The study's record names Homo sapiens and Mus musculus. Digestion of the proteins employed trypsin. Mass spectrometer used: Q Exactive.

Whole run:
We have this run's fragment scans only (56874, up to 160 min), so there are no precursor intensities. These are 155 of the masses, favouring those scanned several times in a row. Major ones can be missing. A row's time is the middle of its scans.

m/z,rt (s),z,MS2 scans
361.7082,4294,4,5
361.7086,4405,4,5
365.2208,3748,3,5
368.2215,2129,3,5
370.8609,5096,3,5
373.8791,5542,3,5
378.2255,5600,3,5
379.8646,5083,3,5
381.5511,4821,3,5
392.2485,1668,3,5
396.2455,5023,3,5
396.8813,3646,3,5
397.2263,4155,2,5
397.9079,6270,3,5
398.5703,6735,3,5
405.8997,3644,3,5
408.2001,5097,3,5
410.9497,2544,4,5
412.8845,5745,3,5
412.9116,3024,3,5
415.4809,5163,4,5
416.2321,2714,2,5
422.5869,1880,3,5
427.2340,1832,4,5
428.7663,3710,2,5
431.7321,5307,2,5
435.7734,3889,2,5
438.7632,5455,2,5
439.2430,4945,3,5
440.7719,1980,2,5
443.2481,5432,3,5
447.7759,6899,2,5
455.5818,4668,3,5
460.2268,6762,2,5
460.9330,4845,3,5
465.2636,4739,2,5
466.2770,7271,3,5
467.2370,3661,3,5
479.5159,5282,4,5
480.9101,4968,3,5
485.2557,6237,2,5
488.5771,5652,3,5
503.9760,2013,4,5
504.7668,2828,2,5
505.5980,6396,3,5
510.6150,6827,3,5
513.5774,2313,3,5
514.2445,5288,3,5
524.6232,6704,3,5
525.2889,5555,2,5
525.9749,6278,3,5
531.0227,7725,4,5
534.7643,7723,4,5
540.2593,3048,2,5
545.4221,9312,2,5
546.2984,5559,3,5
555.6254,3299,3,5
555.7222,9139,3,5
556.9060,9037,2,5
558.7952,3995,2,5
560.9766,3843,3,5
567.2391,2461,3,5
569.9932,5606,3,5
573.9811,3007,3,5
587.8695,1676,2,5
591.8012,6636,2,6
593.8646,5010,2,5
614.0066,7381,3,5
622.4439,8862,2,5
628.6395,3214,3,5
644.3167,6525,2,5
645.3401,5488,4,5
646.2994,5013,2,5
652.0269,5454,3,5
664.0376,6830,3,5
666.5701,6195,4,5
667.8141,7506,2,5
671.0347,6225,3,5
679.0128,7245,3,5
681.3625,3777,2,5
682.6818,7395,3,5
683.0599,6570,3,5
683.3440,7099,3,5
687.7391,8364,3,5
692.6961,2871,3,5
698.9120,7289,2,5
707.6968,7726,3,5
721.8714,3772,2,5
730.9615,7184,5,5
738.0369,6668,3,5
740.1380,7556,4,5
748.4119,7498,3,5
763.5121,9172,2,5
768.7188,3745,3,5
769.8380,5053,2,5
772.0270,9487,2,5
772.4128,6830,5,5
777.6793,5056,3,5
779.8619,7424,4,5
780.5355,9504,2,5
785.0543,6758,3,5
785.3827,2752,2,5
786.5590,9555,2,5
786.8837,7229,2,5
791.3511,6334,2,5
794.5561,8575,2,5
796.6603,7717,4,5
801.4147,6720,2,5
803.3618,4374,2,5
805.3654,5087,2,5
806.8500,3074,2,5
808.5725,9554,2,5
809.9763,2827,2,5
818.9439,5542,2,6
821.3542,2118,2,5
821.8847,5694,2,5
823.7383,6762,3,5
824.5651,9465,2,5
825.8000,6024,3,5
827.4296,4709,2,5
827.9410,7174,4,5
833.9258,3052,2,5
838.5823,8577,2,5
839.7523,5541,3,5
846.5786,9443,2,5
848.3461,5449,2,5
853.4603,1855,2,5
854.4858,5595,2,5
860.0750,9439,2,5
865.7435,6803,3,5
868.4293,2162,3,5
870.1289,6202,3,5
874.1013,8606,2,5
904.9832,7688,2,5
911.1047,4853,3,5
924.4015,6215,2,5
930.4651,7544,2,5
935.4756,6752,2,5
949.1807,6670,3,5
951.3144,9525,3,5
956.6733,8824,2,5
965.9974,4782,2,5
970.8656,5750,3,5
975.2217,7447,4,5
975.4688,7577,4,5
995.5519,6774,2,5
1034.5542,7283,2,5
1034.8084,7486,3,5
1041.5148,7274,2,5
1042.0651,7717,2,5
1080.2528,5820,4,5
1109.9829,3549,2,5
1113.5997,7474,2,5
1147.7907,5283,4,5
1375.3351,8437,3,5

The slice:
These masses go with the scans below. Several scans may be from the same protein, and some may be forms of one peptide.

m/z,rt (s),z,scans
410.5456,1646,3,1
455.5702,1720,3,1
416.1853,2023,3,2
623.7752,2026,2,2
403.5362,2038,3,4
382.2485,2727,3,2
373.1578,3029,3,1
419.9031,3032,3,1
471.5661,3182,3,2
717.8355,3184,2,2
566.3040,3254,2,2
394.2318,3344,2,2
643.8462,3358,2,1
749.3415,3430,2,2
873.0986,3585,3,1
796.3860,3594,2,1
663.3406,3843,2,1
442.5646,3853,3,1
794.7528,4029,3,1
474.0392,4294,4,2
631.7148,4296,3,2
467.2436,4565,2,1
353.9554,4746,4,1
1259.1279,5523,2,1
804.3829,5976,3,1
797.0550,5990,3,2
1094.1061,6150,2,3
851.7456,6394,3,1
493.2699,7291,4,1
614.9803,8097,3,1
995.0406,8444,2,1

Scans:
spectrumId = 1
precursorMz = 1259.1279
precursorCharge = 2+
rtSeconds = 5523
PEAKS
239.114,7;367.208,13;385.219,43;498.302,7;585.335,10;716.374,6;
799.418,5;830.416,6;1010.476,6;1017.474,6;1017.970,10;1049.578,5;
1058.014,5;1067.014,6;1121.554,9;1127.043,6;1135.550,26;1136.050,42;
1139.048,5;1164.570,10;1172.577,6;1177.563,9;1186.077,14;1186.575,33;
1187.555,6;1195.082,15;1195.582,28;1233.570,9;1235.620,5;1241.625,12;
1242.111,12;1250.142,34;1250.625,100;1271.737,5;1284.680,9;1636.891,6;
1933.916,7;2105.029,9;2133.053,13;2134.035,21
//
Interpreted peaks: HT internal 239.114; y3-H2O 367.208; y3 385.219; y4 498.302; y5 585.335; y6 716.374; b7 799.418; y7 830.416; b18^2 1010.476; y18^2 1017.474; y18^2 iso1 1017.970; b19-H2O^2 1058.014; b19^2 1067.014; b20-NH3^2 1127.043; b20^2 1135.550; b20^2 iso1 1136.050; b21-NH3^2 1177.563; b21^2 1186.077; y21-NH3^2 1186.575; y21^2 1195.082; y21^2 iso1 1195.582; y11 1233.570; parent-NH3^2 1250.625; b11 1284.680; a19 2105.029; b19 2133.053
Peptide: KLLEGEESRLESGMQNMSIHTK
Confidence in the match: 99%
Source protein: Keratin, type II cytoskeletal 8 (KRT8, P05787) (or a close relative)

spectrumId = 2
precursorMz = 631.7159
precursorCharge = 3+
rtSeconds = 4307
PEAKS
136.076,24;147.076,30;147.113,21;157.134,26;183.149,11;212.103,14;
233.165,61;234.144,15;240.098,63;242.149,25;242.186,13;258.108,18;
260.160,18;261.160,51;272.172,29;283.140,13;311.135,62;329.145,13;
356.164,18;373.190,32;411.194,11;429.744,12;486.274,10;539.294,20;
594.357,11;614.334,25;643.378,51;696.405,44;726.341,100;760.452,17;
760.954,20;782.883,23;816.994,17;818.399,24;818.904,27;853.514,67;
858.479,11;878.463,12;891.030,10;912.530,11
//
Interpreted peaks: y1 147.113; a2 233.165; y2 234.144; b2 261.160; PNA internal 283.140; PNAQK internal 539.294; y6 643.378; y13^2 696.405; y14^2 760.452; y14^2 iso1 760.954; y15^2 816.994; y8 853.514; b8 912.530
Peptide: IFIKPNAQKPLPQALSK
Confidence in the match: 99%
Source protein: Exosome complex component 10 (EXOSC10, Q01780)

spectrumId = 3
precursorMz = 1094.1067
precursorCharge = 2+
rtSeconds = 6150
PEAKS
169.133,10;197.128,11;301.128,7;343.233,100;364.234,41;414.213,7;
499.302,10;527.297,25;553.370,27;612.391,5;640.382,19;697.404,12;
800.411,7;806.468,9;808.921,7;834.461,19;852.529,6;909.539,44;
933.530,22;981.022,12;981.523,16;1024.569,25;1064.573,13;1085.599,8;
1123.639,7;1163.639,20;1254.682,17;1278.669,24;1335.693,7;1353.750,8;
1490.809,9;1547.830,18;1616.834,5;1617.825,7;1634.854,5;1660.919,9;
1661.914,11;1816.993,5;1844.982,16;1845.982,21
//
Interpreted peaks: -
Peptide: not identified

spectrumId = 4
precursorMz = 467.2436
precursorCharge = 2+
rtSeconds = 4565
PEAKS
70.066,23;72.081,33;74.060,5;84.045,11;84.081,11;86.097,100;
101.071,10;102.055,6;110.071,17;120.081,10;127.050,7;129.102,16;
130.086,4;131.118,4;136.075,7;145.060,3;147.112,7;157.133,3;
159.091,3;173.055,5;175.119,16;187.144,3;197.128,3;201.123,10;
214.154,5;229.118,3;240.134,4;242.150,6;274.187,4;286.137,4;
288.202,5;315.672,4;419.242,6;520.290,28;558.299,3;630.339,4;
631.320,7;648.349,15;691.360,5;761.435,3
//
Interpreted peaks: immonium T 74.060; immonium Q-NH3 84.045; immonium L/I 86.097; immonium Q 101.071; a2 145.060; b2 173.055; y1 175.119; DL-CO internal 201.123; LQ-CO internal 214.154; DL internal 229.118; LQ internal 242.150; b3 286.137; y2 288.202; y5-H2O^2 315.672; y3 419.242; y4 520.290; y5-H2O 630.339; y5-NH3 631.320; y5 648.349; y6 761.435
Peptide: GDLQTMLR
Confidence in the match: 99%
Source protein: SUN domain-containing protein 1 (SUN1, O94901)

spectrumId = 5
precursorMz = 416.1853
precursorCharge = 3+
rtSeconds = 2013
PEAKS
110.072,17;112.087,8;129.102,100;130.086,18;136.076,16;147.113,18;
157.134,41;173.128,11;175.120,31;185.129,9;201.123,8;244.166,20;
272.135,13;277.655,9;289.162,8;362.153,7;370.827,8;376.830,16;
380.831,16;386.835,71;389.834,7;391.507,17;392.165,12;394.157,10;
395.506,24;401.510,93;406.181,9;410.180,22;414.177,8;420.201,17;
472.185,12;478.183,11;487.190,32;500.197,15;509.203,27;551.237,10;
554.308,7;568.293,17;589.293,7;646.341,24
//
Interpreted peaks: immonium R-NH3 112.087; y1 175.120; y2-NH3 272.135; y2 289.162; y6^2 394.157; parent-H2O^3 410.180; b7^2 414.177; y3 420.201; y8-H2O^2 500.197; y8^2 509.203
Peptide: TKTEISEMNR plus a calcium ion in place of two protons (+37.947 Da), site not determined
Confidence in the match: 90%
Source protein: Keratin, type II cytoskeletal 8 (KRT8, P05787) (or a close relative)

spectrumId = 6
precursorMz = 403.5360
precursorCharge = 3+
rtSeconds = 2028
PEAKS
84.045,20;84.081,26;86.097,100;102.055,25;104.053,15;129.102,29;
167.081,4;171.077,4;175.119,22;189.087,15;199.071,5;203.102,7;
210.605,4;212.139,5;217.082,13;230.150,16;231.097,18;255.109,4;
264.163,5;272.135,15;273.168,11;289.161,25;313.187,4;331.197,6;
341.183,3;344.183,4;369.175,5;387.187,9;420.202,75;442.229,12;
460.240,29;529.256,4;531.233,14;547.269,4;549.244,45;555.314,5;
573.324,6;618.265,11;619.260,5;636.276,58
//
Relative to scan 5, this peptide measures about 37.95 Da lighter. The peaks in common include that scan's y1, y2 and y3.
Interpreted peaks: immonium E-H2O 84.045; immonium K-NH3 84.081; immonium L/I 86.097; immonium E 102.055; immonium M 104.053; y1 175.119; SE-CO internal 189.087; SE-H2O internal 199.071; TE-CO internal 203.102; y3^2 210.605; b2-H2O 212.139; SE internal 217.082; b2 230.150; TE internal 231.097; y2-NH3 272.135; y2 289.161; b3-H2O 313.187; b3 331.197; TEI internal 344.183; y3 420.202; b4-H2O 442.229; b4 460.240; y4-H2O 531.233; y4 549.244; b5-H2O 555.314; b5 573.324; y5-H2O 618.265; y5 636.276
Peptide: TKTEISEMNR
Confidence in the match: 99%
Source protein: Keratin, type II cytoskeletal 8 (KRT8, P05787) (or a close relative)

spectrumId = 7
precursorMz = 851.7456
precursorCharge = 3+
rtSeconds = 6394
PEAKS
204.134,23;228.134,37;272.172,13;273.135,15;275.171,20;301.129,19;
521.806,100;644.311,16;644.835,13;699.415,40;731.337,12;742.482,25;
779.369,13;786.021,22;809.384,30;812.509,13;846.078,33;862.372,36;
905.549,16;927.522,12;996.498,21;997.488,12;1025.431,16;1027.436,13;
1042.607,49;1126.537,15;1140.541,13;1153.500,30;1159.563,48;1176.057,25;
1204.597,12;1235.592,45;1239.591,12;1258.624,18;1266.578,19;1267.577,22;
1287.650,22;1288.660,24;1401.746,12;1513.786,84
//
Interpreted peaks: y2 204.134; y3 275.171; b6 644.311; y7-NH3 699.415; b7 731.337; b13^2 779.369; parent-NH3^3 846.078; b8 862.372; y9 996.498; b9 1025.431; b10 1153.500; y10 1159.563; b11 1266.578; b11 iso1 1267.577; y11 1287.650; y11 iso1 1288.660
Peptide: SRAEAESMYQIKYEELQSLAGK with a sodium ion in place of a proton (+21.982 Da); the site is not settled
Confidence in the match: 40%
Source protein: Keratin, type II cytoskeletal 8 (KRT8, P05787) (or a close relative), if the peptide is right

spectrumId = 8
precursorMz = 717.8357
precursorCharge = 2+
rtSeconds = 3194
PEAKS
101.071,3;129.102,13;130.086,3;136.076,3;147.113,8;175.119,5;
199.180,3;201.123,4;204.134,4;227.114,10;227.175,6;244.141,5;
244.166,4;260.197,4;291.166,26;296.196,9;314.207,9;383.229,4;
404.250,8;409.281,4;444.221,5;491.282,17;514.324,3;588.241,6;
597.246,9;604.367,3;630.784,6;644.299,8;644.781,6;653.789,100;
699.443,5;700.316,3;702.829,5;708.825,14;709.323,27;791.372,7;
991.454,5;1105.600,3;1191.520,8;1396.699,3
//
Interpreted peaks: -
Peptide: unknown

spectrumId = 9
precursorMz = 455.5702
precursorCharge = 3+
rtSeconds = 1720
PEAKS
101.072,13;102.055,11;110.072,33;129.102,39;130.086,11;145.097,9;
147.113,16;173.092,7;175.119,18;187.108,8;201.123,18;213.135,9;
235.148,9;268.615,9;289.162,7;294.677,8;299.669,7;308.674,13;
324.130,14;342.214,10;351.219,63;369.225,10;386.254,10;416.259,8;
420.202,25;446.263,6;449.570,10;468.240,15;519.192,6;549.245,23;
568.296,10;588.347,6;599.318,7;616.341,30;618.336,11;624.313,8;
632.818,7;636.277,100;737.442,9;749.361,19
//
Compared with scan 6, the neutral mass is about 156.10 Da heavier. Shared peaks include that scan's y1, y2, y3, y4 and y5. Moved by the same mass: that scan's b2 to 386.254 (b3 here), b4 to 616.341 (b5 here).
Interpreted peaks: immonium E 102.055; y1 175.119; IS internal 201.123; b4-H2O^2 235.148; y2 289.162; b5-H2O^2 299.669; b5^2 308.674; b3-NH3 369.225; b3 386.254; y3 420.202; parent-H2O^3 449.570; y4 549.245; a5 588.347; b5-NH3 599.318; b5 616.341; y5 636.277; y6 749.361
Peptide: RTKTEISEMNR
Confidence in the match: 99%
Source protein: Keratin, type II cytoskeletal 8 (KRT8, P05787) (or a close relative)

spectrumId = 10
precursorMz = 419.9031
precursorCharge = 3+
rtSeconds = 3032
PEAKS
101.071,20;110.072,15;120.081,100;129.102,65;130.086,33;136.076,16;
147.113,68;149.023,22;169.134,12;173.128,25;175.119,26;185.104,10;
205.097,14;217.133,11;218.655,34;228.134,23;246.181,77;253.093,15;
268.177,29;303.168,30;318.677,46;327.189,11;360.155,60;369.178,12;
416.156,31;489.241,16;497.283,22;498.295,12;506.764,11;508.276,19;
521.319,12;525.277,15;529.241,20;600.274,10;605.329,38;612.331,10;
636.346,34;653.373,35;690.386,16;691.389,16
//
Interpreted peaks: immonium F 120.081; y1-H2O 129.102; y1-NH3 130.086; y1 147.113; y2 246.181; b2-NH3 268.177; y5^2 303.168; b6-NH3^2 318.677; b6^2 327.189; DPF internal 360.155; PVGD internal 369.178; b9^2 506.764; y4 508.276; b5-NH3 521.319; y5 605.329; b6-NH3 636.346; b6 653.373
Peptide: KRPVGDPFDVK
Confidence in the match: 90%
Source protein: Retinaldehyde dehydrogenase 3 (ALDH1A3, P47895)

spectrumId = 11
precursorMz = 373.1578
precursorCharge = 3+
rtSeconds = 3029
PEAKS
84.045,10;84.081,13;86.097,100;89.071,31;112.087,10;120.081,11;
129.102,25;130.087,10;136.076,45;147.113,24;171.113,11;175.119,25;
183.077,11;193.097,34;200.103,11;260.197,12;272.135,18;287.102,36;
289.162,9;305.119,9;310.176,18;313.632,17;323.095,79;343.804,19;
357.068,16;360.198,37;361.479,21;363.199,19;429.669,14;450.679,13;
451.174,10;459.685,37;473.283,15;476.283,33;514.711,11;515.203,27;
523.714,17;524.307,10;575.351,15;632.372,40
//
Interpreted peaks: immonium E-H2O 84.045; immonium L/I 86.097; immonium R-NH3 112.087; immonium Y 136.076; y1 175.119; b2-NH3 183.077; b2 200.103; y2-NH3 272.135; y2 289.162; y5-NH3^2 305.119; y5^2 313.632; y3 360.198; y7-H2O^2 450.679; y7-NH3^2 451.174; y7^2 459.685; y4 473.283; y8-H2O^2 514.711; y8-NH3^2 515.203; y8^2 523.714
Peptide: AQYEDIANR, carrying a calcium ion in place of two protons (+37.947 Da) at an undetermined site
Confidence in the match: 90%
Source protein: Keratin, type II cytoskeletal 8 (KRT8, P05787) (or a close relative)

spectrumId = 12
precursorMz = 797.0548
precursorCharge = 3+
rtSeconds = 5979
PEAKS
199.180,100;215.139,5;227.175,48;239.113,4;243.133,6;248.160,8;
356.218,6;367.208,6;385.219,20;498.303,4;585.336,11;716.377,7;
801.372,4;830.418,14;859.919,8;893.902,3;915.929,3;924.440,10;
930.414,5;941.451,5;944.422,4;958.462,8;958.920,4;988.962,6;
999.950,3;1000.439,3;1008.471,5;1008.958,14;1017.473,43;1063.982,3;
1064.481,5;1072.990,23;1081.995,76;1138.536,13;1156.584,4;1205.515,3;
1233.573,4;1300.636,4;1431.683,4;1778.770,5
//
Relative to scan 1, the neutral mass is about 128.10 Da lighter. Recurring here: scan 1's y3, y4, y5, y6, y7, y11 and y18^2. Moved by the same mass: that scan's b11 to 1156.584 (b10 here).
Interpreted peaks: a2 199.180; LE-CO internal 215.139; b2 227.175; HT internal 239.113; LE internal 243.133; y2 248.160; b3 356.218; y3-H2O 367.208; y3 385.219; y4 498.303; y5 585.336; y6 716.377; y7 830.418; y15^2 859.919; b16-H2O^2 893.902; y16-NH3^2 915.929; y16^2 924.440; y8-NH3 941.451; y17^2 988.962; y18-H2O^2 1008.471; y18-NH3^2 1008.958; y18^2 1017.473; y19-H2O^2 1072.990; y19^2 1081.995; y20^2 1138.536; b10 1156.584; y11 1233.573; b12 1300.636; b13 1431.683
Peptide: LLEGEESRLESGMQNMSIHTK
Confidence in the match: 99%
Source protein: Keratin, type II cytoskeletal 8 (KRT8, P05787) (or a close relative)

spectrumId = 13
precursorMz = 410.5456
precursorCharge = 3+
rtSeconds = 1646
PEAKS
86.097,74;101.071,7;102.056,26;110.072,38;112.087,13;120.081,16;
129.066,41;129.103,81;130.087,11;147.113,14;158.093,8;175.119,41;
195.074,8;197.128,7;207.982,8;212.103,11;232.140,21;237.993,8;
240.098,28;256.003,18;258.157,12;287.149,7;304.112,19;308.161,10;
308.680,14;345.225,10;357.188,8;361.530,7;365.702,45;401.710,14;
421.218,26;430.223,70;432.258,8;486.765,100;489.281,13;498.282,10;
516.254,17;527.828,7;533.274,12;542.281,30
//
Interpreted peaks: immonium L/I 86.097; immonium Q 101.071; a1 102.056; immonium R-NH3 112.087; y1-NH3 158.093; y1 175.119; b2-H2O 240.098; y4^2 258.157; y7^3 287.149; y5^2 308.680; y6-NH3^2 357.188; y6^2 365.702; y7-H2O^2 421.218; y7^2 430.223; y8^2 486.765; y4-NH3 498.282; y9-NH3^2 542.281
Peptide: EQLENTPSRR
Confidence in the match: 99%
Source protein: Cyclin-T2 (CCNT2, O60583)

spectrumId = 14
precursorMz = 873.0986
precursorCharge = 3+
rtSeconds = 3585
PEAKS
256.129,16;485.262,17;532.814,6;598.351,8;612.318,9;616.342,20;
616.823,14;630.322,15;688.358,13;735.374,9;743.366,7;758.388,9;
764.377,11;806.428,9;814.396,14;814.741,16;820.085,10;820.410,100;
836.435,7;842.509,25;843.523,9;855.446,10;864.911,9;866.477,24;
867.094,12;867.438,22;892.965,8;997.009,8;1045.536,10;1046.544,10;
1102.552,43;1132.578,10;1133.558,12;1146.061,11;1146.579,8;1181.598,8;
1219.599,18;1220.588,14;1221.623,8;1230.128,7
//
Interpreted peaks: -
Peptide: none found

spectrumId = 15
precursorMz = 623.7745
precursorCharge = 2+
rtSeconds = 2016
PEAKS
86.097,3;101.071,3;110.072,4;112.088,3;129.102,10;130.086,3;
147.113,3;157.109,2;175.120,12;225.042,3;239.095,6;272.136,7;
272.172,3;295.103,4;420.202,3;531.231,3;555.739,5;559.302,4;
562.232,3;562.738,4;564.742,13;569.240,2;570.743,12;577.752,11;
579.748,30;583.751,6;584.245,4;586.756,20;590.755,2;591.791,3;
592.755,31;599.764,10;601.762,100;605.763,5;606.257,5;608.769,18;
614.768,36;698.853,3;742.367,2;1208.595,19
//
Interpreted peaks: -
Peptide: unknown

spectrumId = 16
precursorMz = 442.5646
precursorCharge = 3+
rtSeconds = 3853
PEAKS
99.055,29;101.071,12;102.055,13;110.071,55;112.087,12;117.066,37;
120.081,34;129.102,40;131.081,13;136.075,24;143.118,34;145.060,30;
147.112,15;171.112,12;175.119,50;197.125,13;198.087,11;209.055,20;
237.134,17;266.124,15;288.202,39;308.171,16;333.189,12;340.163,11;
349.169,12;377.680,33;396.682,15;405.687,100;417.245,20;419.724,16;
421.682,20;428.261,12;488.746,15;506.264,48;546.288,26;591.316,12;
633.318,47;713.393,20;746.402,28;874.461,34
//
Interpreted peaks: immonium Q 101.071; immonium E 102.055; immonium H 110.071; immonium R-NH3 112.087; a2 117.066; AV-CO internal 143.118; b2 145.060; AV internal 171.112; y1 175.119; b3-H2O 198.087; VH internal 237.134; HQ internal 266.124; y2 288.202; AVH internal 308.171; y3 417.245; y8^2 506.264; y4 546.288; y10^2 591.316; y5 633.318; y6 746.402; y7 874.461
Peptide: GSAVHQLSEELR
Confidence in the match: 99%
Source protein: Epiplakin (EPPK1, P58107)

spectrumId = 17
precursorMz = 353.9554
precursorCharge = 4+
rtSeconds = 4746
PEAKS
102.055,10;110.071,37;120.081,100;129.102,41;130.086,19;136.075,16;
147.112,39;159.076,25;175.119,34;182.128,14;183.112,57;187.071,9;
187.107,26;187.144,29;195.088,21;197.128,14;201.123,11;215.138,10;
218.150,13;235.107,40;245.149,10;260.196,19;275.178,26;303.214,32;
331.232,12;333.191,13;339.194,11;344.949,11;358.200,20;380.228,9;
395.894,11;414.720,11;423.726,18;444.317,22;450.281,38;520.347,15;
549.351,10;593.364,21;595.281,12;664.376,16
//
Interpreted peaks: immonium H 110.071; immonium F 120.081; y1 175.119; TL-CO internal 187.144; GH internal 195.088; TL-H2O internal 197.128; TL internal 215.138; y4^2 275.178; y2 303.214; y8^3 339.194; y9^3 358.200; b4-H2O 380.228; y10^3 395.894; b8-H2O^2 423.726; y3 450.281; y4 549.351; y5 664.376
Peptide: QVLGHTLDVFKR
Confidence in the match: 99%
Source protein: DNA topoisomerase 3-beta-1 (TOP3B, O95985)

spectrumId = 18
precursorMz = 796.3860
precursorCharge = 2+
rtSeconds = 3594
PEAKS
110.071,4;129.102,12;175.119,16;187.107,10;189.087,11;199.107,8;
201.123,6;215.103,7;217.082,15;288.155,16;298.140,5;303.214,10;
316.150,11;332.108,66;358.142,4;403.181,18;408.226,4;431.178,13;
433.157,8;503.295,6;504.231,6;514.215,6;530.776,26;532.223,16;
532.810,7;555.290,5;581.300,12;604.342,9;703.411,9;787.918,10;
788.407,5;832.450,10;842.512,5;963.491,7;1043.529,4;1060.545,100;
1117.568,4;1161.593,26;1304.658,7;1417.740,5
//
Interpreted peaks: y1 175.119; DV-CO internal 187.107; a2 189.087; TP internal 199.107; VT internal 201.123; DV internal 215.103; b2 217.082; DVT-H2O internal 298.140; y2 303.214; DVT internal 316.150; b3 332.108; PME internal 358.142; a4 403.181; b4 431.178; y4 503.295; a5 504.231; b5-H2O 514.215; y9^2 530.776; b5 532.223; y10^2 581.300; y5 604.342; y6 703.411; y7 832.450; y8 963.491; y9 1060.545; y10 1161.593
Peptide: SEDVTPMEVTAEKR
Confidence in the match: 99%
Source protein: Nuclear factor of activated T-cells 5 (NFAT5, O94916)

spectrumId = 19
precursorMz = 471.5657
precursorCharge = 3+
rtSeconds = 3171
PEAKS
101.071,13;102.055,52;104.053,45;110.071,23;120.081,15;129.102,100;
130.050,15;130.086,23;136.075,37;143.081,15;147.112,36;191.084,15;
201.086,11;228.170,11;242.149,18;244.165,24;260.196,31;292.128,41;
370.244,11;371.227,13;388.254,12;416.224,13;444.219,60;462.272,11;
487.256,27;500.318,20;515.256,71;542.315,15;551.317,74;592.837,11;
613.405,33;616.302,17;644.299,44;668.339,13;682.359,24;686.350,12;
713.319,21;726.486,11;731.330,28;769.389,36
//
Interpreted peaks: immonium Q 101.071; immonium E 102.055; immonium M 104.053; y1-H2O 129.102; y1-NH3 130.086; immonium Y 136.075; y1 147.112; AE internal 201.086; QI internal 242.149; y2 260.196; YQ internal 292.128; y3-H2O 370.244; y3-NH3 371.227; y3 388.254; a4 416.224; b4 444.219; b5 515.256; y4 551.317; a6 616.302; b6 644.299; y5 682.359; b7-H2O 713.319; b7 731.330; y6 769.389
Peptide: SRAEAESMYQIK
Confidence in the match: 99%
Source protein: Keratin, type II cytoskeletal 8 (KRT8, P05787) (or a close relative)
Looks chimeric with: VKTPEMIIQKPK, 3+, precursor 471.28. Ions: b2 228.170; y2 244.165; y4 500.318; y5 613.405; b6 686.350; y6 726.486

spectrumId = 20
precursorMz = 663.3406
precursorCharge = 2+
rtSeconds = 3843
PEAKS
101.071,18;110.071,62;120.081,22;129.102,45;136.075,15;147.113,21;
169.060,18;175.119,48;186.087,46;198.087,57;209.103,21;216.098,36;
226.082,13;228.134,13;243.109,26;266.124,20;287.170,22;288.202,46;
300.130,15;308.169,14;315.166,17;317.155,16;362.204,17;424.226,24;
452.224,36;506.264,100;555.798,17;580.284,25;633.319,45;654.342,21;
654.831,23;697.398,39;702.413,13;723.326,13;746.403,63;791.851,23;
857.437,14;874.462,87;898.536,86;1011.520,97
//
Same neutral mass as scan 16, at another charge and at about the same time. Shared peaks include scan 16's y1, y2, y5, y6, y7 and y8^2.
Interpreted peaks: immonium Q 101.071; immonium H 110.071; y1 175.119; b3-H2O 198.087; b3 216.098; HQ internal 266.124; a4 287.170; y2 288.202; AVH internal 308.169; b4 315.166; b5 452.224; y8^2 506.264; y9^2 555.798; b6 580.284; y5 633.319; parent-H2O^2 654.342; parent-NH3^2 654.831; y6 746.403; y7-NH3 857.437; y7 874.462; y8 1011.520
Peptide: GSAVHQLSEELR
Confidence in the match: 90%
Source protein: Epiplakin (EPPK1, P58107)
Looks chimeric with: GQNQPVLNITNK, 2+, precursor 663.36. Ions: y1 147.113; b2 186.087; b3 300.130; y3 362.204; y6 702.413; y8 898.536

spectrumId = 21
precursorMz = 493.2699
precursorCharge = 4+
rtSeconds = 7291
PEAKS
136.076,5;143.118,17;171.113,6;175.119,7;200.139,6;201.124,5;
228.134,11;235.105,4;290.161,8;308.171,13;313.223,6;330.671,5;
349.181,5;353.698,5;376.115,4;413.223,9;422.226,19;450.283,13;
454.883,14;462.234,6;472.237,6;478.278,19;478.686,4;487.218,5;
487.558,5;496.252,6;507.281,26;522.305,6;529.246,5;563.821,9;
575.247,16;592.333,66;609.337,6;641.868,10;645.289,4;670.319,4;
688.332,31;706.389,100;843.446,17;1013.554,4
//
Interpreted peaks: GL-CO internal 143.118; GL internal 171.113; y1 175.119; b2 200.139; GLG internal 228.134; GLH internal 308.171; y3 349.181; y6^2 353.698; EMD internal 376.115; y7-H2O^2 413.223; y7^2 422.226; y4 496.252; y9^2 507.281; y10^2 563.821; b5 575.247; y11^2 592.333; y5 609.337; y12^2 641.868; b6-H2O 670.319; b6 688.332; y6 706.389; y7 843.446; y9 1013.554
Peptide: AKEMDLVGLGLHPLFSSR
Confidence in the match: 99%
Source protein: ATP-dependent RNA helicase DDX54 (DDX54, Q8TDD1)

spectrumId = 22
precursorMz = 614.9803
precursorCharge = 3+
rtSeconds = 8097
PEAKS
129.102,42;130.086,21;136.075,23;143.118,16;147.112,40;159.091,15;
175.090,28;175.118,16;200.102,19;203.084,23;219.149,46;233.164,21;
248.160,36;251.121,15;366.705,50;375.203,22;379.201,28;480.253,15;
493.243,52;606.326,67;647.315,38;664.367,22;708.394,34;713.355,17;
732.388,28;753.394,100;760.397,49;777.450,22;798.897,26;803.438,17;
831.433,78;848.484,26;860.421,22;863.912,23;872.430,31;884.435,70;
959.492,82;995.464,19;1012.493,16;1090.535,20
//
Interpreted peaks: y1-H2O 129.102; y1-NH3 130.086; y1 147.112; AQ internal 200.102; a2 219.149; y2 248.160; FLN internal 375.203; y3 379.201; b8^2 480.253; y4 493.243; y5 606.326; b5 647.315; y6 753.394; b6 760.397; y13^2 798.897; a7 803.438; b7 831.433; y14-NH3^2 863.912; y14^2 872.430; y7 884.435; b8 959.492; y8-NH3 995.464; y8 1012.493; b9 1090.535
Peptide: VFDREIAQMFLNMTK
Confidence in the match: 99%
Source protein: DNA topoisomerase 3-beta-1 (TOP3B, O95985)

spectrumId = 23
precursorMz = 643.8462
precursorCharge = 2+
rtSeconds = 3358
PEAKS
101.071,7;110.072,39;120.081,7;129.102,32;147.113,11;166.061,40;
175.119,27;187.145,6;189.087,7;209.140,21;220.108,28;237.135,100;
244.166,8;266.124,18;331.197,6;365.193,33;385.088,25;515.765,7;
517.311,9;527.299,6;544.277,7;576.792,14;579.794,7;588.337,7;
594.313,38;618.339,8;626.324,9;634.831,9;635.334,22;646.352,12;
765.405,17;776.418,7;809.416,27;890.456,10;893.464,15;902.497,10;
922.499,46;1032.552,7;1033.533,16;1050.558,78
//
Interpreted peaks: immonium Q 101.071; immonium H 110.072; immonium F 120.081; y1 175.119; AGH internal 266.124; y8^2 515.765; y9^2 544.277; y10^2 579.794; y5 618.339; parent-H2O^2 634.831; parent-NH3^2 635.334; y6 765.405; y7 893.464
Peptide: KAGHQFGVTWR
Confidence in the match: 90%
Source protein: Small ribosomal subunit protein mS39 (PTCD3, Q96EY7)
Looks chimeric with: VHQLYETIQR, 2+, precursor 643.85. Ions: b2 237.135; b3 365.193; y4 517.311; y5 646.352; y6 809.416; y7 922.499; y8 1050.558

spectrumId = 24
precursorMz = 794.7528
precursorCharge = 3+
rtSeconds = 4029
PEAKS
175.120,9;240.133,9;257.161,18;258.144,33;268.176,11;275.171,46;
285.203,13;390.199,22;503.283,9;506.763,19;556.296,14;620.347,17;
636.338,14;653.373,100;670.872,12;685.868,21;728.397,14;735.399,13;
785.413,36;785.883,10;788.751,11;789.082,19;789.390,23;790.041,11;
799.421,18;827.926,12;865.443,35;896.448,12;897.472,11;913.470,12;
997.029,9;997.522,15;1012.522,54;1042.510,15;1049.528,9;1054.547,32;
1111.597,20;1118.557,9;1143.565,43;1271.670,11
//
Relative to scan 10, this peptide measures about 1124.55 Da heavier. The peaks in common include scan 10's b6 and b9^2. Shifted by that mass, divided by the ion's charge: that scan's y1 to 1271.670 (y11 here), y5^2 to 865.443 (y15^2 here).
Interpreted peaks: y2-H2O 257.161; y2-NH3 258.144; b2-NH3 268.176; y2 275.171; b2 285.203; y3 390.199; y4 503.283; b9^2 506.763; b10^2 556.296; b11^2 620.347; y11^2 636.338; b6 653.373; b12^2 670.872; y12^2 685.868; y6 728.397; b13^2 735.399; y7 785.413; parent-H2O^3 788.751; parent-NH3^3 789.082; b14^2 799.421; b15^2 827.926; y15^2 865.443; y8-NH3 896.448; y8 913.470; b18^2 997.029; b18^2 iso1 997.522; b9 1012.522; y9 1042.510; y19^2 1049.528; b19^2 1054.547; b10 1111.597; b20^2 1118.557; y10 1143.565; y11 1271.670
Peptide: KRPVGDPFDVKTEQGPQIDQK
Confidence in the match: 99%
Source protein: Retinaldehyde dehydrogenase 3 (ALDH1A3, P47895)

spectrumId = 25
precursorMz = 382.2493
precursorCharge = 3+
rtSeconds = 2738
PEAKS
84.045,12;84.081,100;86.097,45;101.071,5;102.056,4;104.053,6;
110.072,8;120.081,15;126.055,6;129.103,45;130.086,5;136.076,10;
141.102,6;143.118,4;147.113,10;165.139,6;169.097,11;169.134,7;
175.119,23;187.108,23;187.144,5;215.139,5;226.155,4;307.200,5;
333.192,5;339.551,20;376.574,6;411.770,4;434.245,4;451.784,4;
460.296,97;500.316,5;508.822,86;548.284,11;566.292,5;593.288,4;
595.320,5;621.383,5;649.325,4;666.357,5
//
Interpreted peaks: immonium K-NH3 84.081; immonium L/I 86.097; PA-CO internal 141.102; PA internal 169.097; y1 175.119; b2 226.155; y8^3 307.200; y9^3 339.551; parent-NH3^3 376.574; y7^2 411.770; y8-NH3^2 451.784; y8^2 460.296; y9^2 508.822; y5-NH3 621.383
Peptide: KPPALPRPIR
Confidence in the match: 90%
Source protein: Retinaldehyde dehydrogenase 3 (ALDH1A3, P47895)

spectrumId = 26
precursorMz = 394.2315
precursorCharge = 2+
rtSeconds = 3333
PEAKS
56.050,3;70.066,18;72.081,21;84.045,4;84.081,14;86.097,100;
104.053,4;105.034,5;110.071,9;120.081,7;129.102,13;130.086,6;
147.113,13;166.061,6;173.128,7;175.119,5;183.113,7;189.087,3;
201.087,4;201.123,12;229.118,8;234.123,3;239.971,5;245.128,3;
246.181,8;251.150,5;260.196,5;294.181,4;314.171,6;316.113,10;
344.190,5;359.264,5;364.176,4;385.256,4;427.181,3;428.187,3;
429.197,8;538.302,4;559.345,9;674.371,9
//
Interpreted peaks: immonium V 72.081; immonium E-H2O 84.045; immonium K-NH3 84.081; immonium L/I 86.097; y1-H2O 129.102; y1-NH3 130.086; y1 147.113; AE internal 201.087; a2 201.123; b2 229.118; y2 246.181; AEL internal 314.171; DAE internal 316.113; y3 359.264; b4 429.197; y5 559.345; y6 674.371
Peptide: LDAELVK
Confidence in the match: 75%
Source protein: Charged multivesicular body protein 5 (CHMP5, Q9NZZ3), if the peptide is right

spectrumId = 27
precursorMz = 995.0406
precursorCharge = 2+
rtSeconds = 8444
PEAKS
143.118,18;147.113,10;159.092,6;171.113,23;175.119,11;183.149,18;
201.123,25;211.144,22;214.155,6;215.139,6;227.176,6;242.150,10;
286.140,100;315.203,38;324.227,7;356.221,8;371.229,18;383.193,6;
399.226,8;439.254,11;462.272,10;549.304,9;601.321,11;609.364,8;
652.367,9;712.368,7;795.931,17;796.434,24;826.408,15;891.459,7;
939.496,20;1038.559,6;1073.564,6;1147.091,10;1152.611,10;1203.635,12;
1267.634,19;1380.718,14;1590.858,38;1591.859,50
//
Interpreted peaks: a2 143.118; y1 147.113; b2 171.113; IP-CO internal 183.149; y2-NH3 201.123; IP internal 211.144; LL internal 227.176; b3 286.140; y3 315.203; IPL internal 324.227; a4 371.229; b4 399.226; LDIP internal 439.254; y4 462.272; y5 549.304; b6 609.364; PLLDNV internal 652.367; y6 712.368; y14^2 795.931; y14^2 iso1 796.434; y7 826.408; y8 939.496; y9 1038.559; y10 1152.611; y11 1267.634; y12 1380.718; y14 1590.858; y14 iso1 1591.859
Peptide: GLDIPLLDNVINYSFPAK
Confidence in the match: 99%
Source protein: ATP-dependent RNA helicase DDX54 (DDX54, Q8TDD1)

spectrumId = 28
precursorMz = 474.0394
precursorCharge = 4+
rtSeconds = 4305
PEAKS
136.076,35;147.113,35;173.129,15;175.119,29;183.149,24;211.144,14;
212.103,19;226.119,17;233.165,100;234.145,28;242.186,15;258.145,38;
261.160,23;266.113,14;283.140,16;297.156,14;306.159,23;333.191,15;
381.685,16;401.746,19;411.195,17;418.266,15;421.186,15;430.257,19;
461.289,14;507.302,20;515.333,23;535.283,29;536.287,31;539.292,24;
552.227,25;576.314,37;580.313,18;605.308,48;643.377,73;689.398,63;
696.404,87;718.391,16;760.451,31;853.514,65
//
Same neutral mass as scan 2, in a different charge state and at about the same time. Shared peaks include scan 2's b2, y1, y2, y6, y8, y13^2 and y14^2.
Interpreted peaks: y1 147.113; PL-CO internal 183.149; PL internal 211.144; PN internal 212.103; PQ internal 226.119; a2 233.165; y2 234.145; IK internal 242.186; b2 261.160; PNA internal 283.140; PQA internal 297.156; PNAQ internal 411.195; y4 418.266; y14^3 507.302; PNAQK internal 539.292; y6 643.377; y13^2 696.404; y14^2 760.451; y8 853.514
Peptide: IFIKPNAQKPLPQALSK
Confidence in the match: 99%
Source protein: Exosome complex component 10 (EXOSC10, Q01780)

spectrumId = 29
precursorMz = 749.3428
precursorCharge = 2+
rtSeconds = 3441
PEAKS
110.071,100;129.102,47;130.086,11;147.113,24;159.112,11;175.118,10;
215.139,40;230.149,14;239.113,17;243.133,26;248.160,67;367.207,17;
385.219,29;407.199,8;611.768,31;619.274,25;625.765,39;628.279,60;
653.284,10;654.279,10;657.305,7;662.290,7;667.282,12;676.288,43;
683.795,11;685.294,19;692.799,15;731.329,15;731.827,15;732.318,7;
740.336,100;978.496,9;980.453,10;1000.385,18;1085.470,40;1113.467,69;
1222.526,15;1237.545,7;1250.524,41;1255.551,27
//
Interpreted peaks: -
Peptide: no reliable match

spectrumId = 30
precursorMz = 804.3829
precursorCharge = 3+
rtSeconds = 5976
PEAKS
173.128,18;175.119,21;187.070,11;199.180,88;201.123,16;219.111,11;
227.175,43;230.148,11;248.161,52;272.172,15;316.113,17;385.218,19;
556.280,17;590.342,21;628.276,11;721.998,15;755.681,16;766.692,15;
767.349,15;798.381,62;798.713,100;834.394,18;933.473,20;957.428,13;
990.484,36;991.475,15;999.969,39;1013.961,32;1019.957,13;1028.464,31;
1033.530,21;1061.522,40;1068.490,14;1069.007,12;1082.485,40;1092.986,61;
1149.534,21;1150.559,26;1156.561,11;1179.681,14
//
Interpreted peaks: SI-CO internal 173.128; EG internal 187.070; a2 199.180; SI internal 201.123; b2 227.175; y2-H2O 230.148; y2 248.161; EGE internal 316.113; y3 385.218; y20^3 766.692; parent-H2O^3 798.381; parent-NH3^3 798.713; b17^2 957.428; y17^2 999.969; b18^2 1013.961; y18-NH3^2 1019.957; y18^2 1028.464; b19^2 1082.485; y19^2 1092.986; y20^2 1149.534
Peptide: LLEGEESRLESGMQNMSIHTK with a sodium ion in place of a proton (+21.982 Da); the site is not settled
Confidence in the match: 40%
Source protein: Keratin, type II cytoskeletal 8 (KRT8, P05787) (or a close relative), if the peptide is right

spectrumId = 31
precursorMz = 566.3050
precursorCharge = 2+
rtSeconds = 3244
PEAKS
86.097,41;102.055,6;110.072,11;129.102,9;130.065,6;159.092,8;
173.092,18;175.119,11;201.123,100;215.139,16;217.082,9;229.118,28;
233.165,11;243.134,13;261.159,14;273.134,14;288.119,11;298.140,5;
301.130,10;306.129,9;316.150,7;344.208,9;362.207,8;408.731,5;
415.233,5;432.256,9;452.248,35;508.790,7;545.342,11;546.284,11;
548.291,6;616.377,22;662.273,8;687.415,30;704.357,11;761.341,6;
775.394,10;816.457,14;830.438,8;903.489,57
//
Interpreted peaks: immonium L/I 86.097; immonium E 102.055; y1 175.119; a2 201.123; SE internal 217.082; b2 229.118; SEA internal 288.119; b3-H2O 298.140; b3 316.150; y6^2 344.208; y7^2 408.731; y3-NH3 415.233; y3 432.256; y8^2 452.248; y9^2 508.790; y4 545.342; y5 616.377; y6 687.415; y7 816.457; y8 903.489
Peptide: DISEAALKER
Confidence in the match: 99%
Source protein: Small ribosomal subunit protein mS39 (PTCD3, Q96EY7)

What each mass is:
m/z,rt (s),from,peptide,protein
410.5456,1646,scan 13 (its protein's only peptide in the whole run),EQLENTPSRR,CCNT2 (rests on one peptide)
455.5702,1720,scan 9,RTKTEISEMNR,KRT8 (or a close relative)
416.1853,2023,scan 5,"TKTEISEMNR plus a calcium ion in place of two protons (+37.947 Da), site not determined",KRT8 (or a close relative)
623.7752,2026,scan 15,not assigned,-
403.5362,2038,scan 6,TKTEISEMNR,KRT8 (or a close relative)
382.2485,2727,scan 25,KPPALPRPIR,ALDH1A3
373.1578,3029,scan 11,"AQYEDIANR and a calcium ion in place of two protons (+37.947 Da), position not fixed by the fragments",KRT8 (or a close relative)
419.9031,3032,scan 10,KRPVGDPFDVK,ALDH1A3
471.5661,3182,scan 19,SRAEAESMYQIK,KRT8 (or a close relative)
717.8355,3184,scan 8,not assigned,-
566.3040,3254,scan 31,DISEAALKER,PTCD3
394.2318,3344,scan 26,LDAELVK (uncertain),"CHMP5, if the peptide is right"
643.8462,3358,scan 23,KAGHQFGVTWR,PTCD3
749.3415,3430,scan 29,not assigned,-
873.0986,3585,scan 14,not assigned,-
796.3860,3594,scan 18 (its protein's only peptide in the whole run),SEDVTPMEVTAEKR,NFAT5 (rests on one peptide)
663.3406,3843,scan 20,GSAVHQLSEELR,EPPK1
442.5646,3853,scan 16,GSAVHQLSEELR,EPPK1
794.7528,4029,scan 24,KRPVGDPFDVKTEQGPQIDQK,ALDH1A3
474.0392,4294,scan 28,IFIKPNAQKPLPQALSK,EXOSC10
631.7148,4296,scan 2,IFIKPNAQKPLPQALSK,EXOSC10
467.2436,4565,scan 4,GDLQTMLR,SUN1
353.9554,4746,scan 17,QVLGHTLDVFKR,TOP3B
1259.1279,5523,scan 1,KLLEGEESRLESGMQNMSIHTK,KRT8 (or a close relative)
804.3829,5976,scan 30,LLEGEESRLESGMQNMSIHTK + a sodium ion in place of a proton (+21.982 Da) (site open) (only a guess),"KRT8 (or a close relative), if the peptide is right"
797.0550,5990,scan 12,LLEGEESRLESGMQNMSIHTK,KRT8 (or a close relative)
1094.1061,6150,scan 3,not assigned,-
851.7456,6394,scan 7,SRAEAESMYQIKYEELQSLAGK + a sodium ion in place of a proton (+21.982 Da) (site open) (only a guess),"KRT8 (or a close relative), if the peptide is right"
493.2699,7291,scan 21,AKEMDLVGLGLHPLFSSR,DDX54
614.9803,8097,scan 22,VFDREIAQMFLNMTK,TOP3B
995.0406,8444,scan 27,GLDIPLLDNVINYSFPAK,DDX54

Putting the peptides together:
- Scans 1, 5, 6, 9, 11, 12 and 19: 6 peptides of Keratin, type II cytoskeletal 8 (KRT8, P05787). These scans cover residues 265-285, 302-312 and 393-414 of its 483 residues. 1 of the peptides could also come from a close relative. Scans 7 and 30 may belong here too.
- Scans 10, 24 and 25: 3 peptides of Retinaldehyde dehydrogenase 3 (ALDH1A3, P47895). These scans cover residues 16-25 and 340-360 of its 512 residues.
- Scans 17 and 22: 2 peptides of DNA topoisomerase 3-beta-1 (TOP3B, O95985). These scans cover residues 264-278 and 580-591 of its 862 residues.
- Scans 21 and 27: 2 peptides of ATP-dependent RNA helicase DDX54 (DDX54, Q8TDD1). These scans cover residues 401-418 and 534-551 of its 881 residues.
- Scans 23 and 31: 2 peptides of Small ribosomal subunit protein mS39 (PTCD3, Q96EY7). These scans cover residues 151-160 and 229-239 of its 689 residues.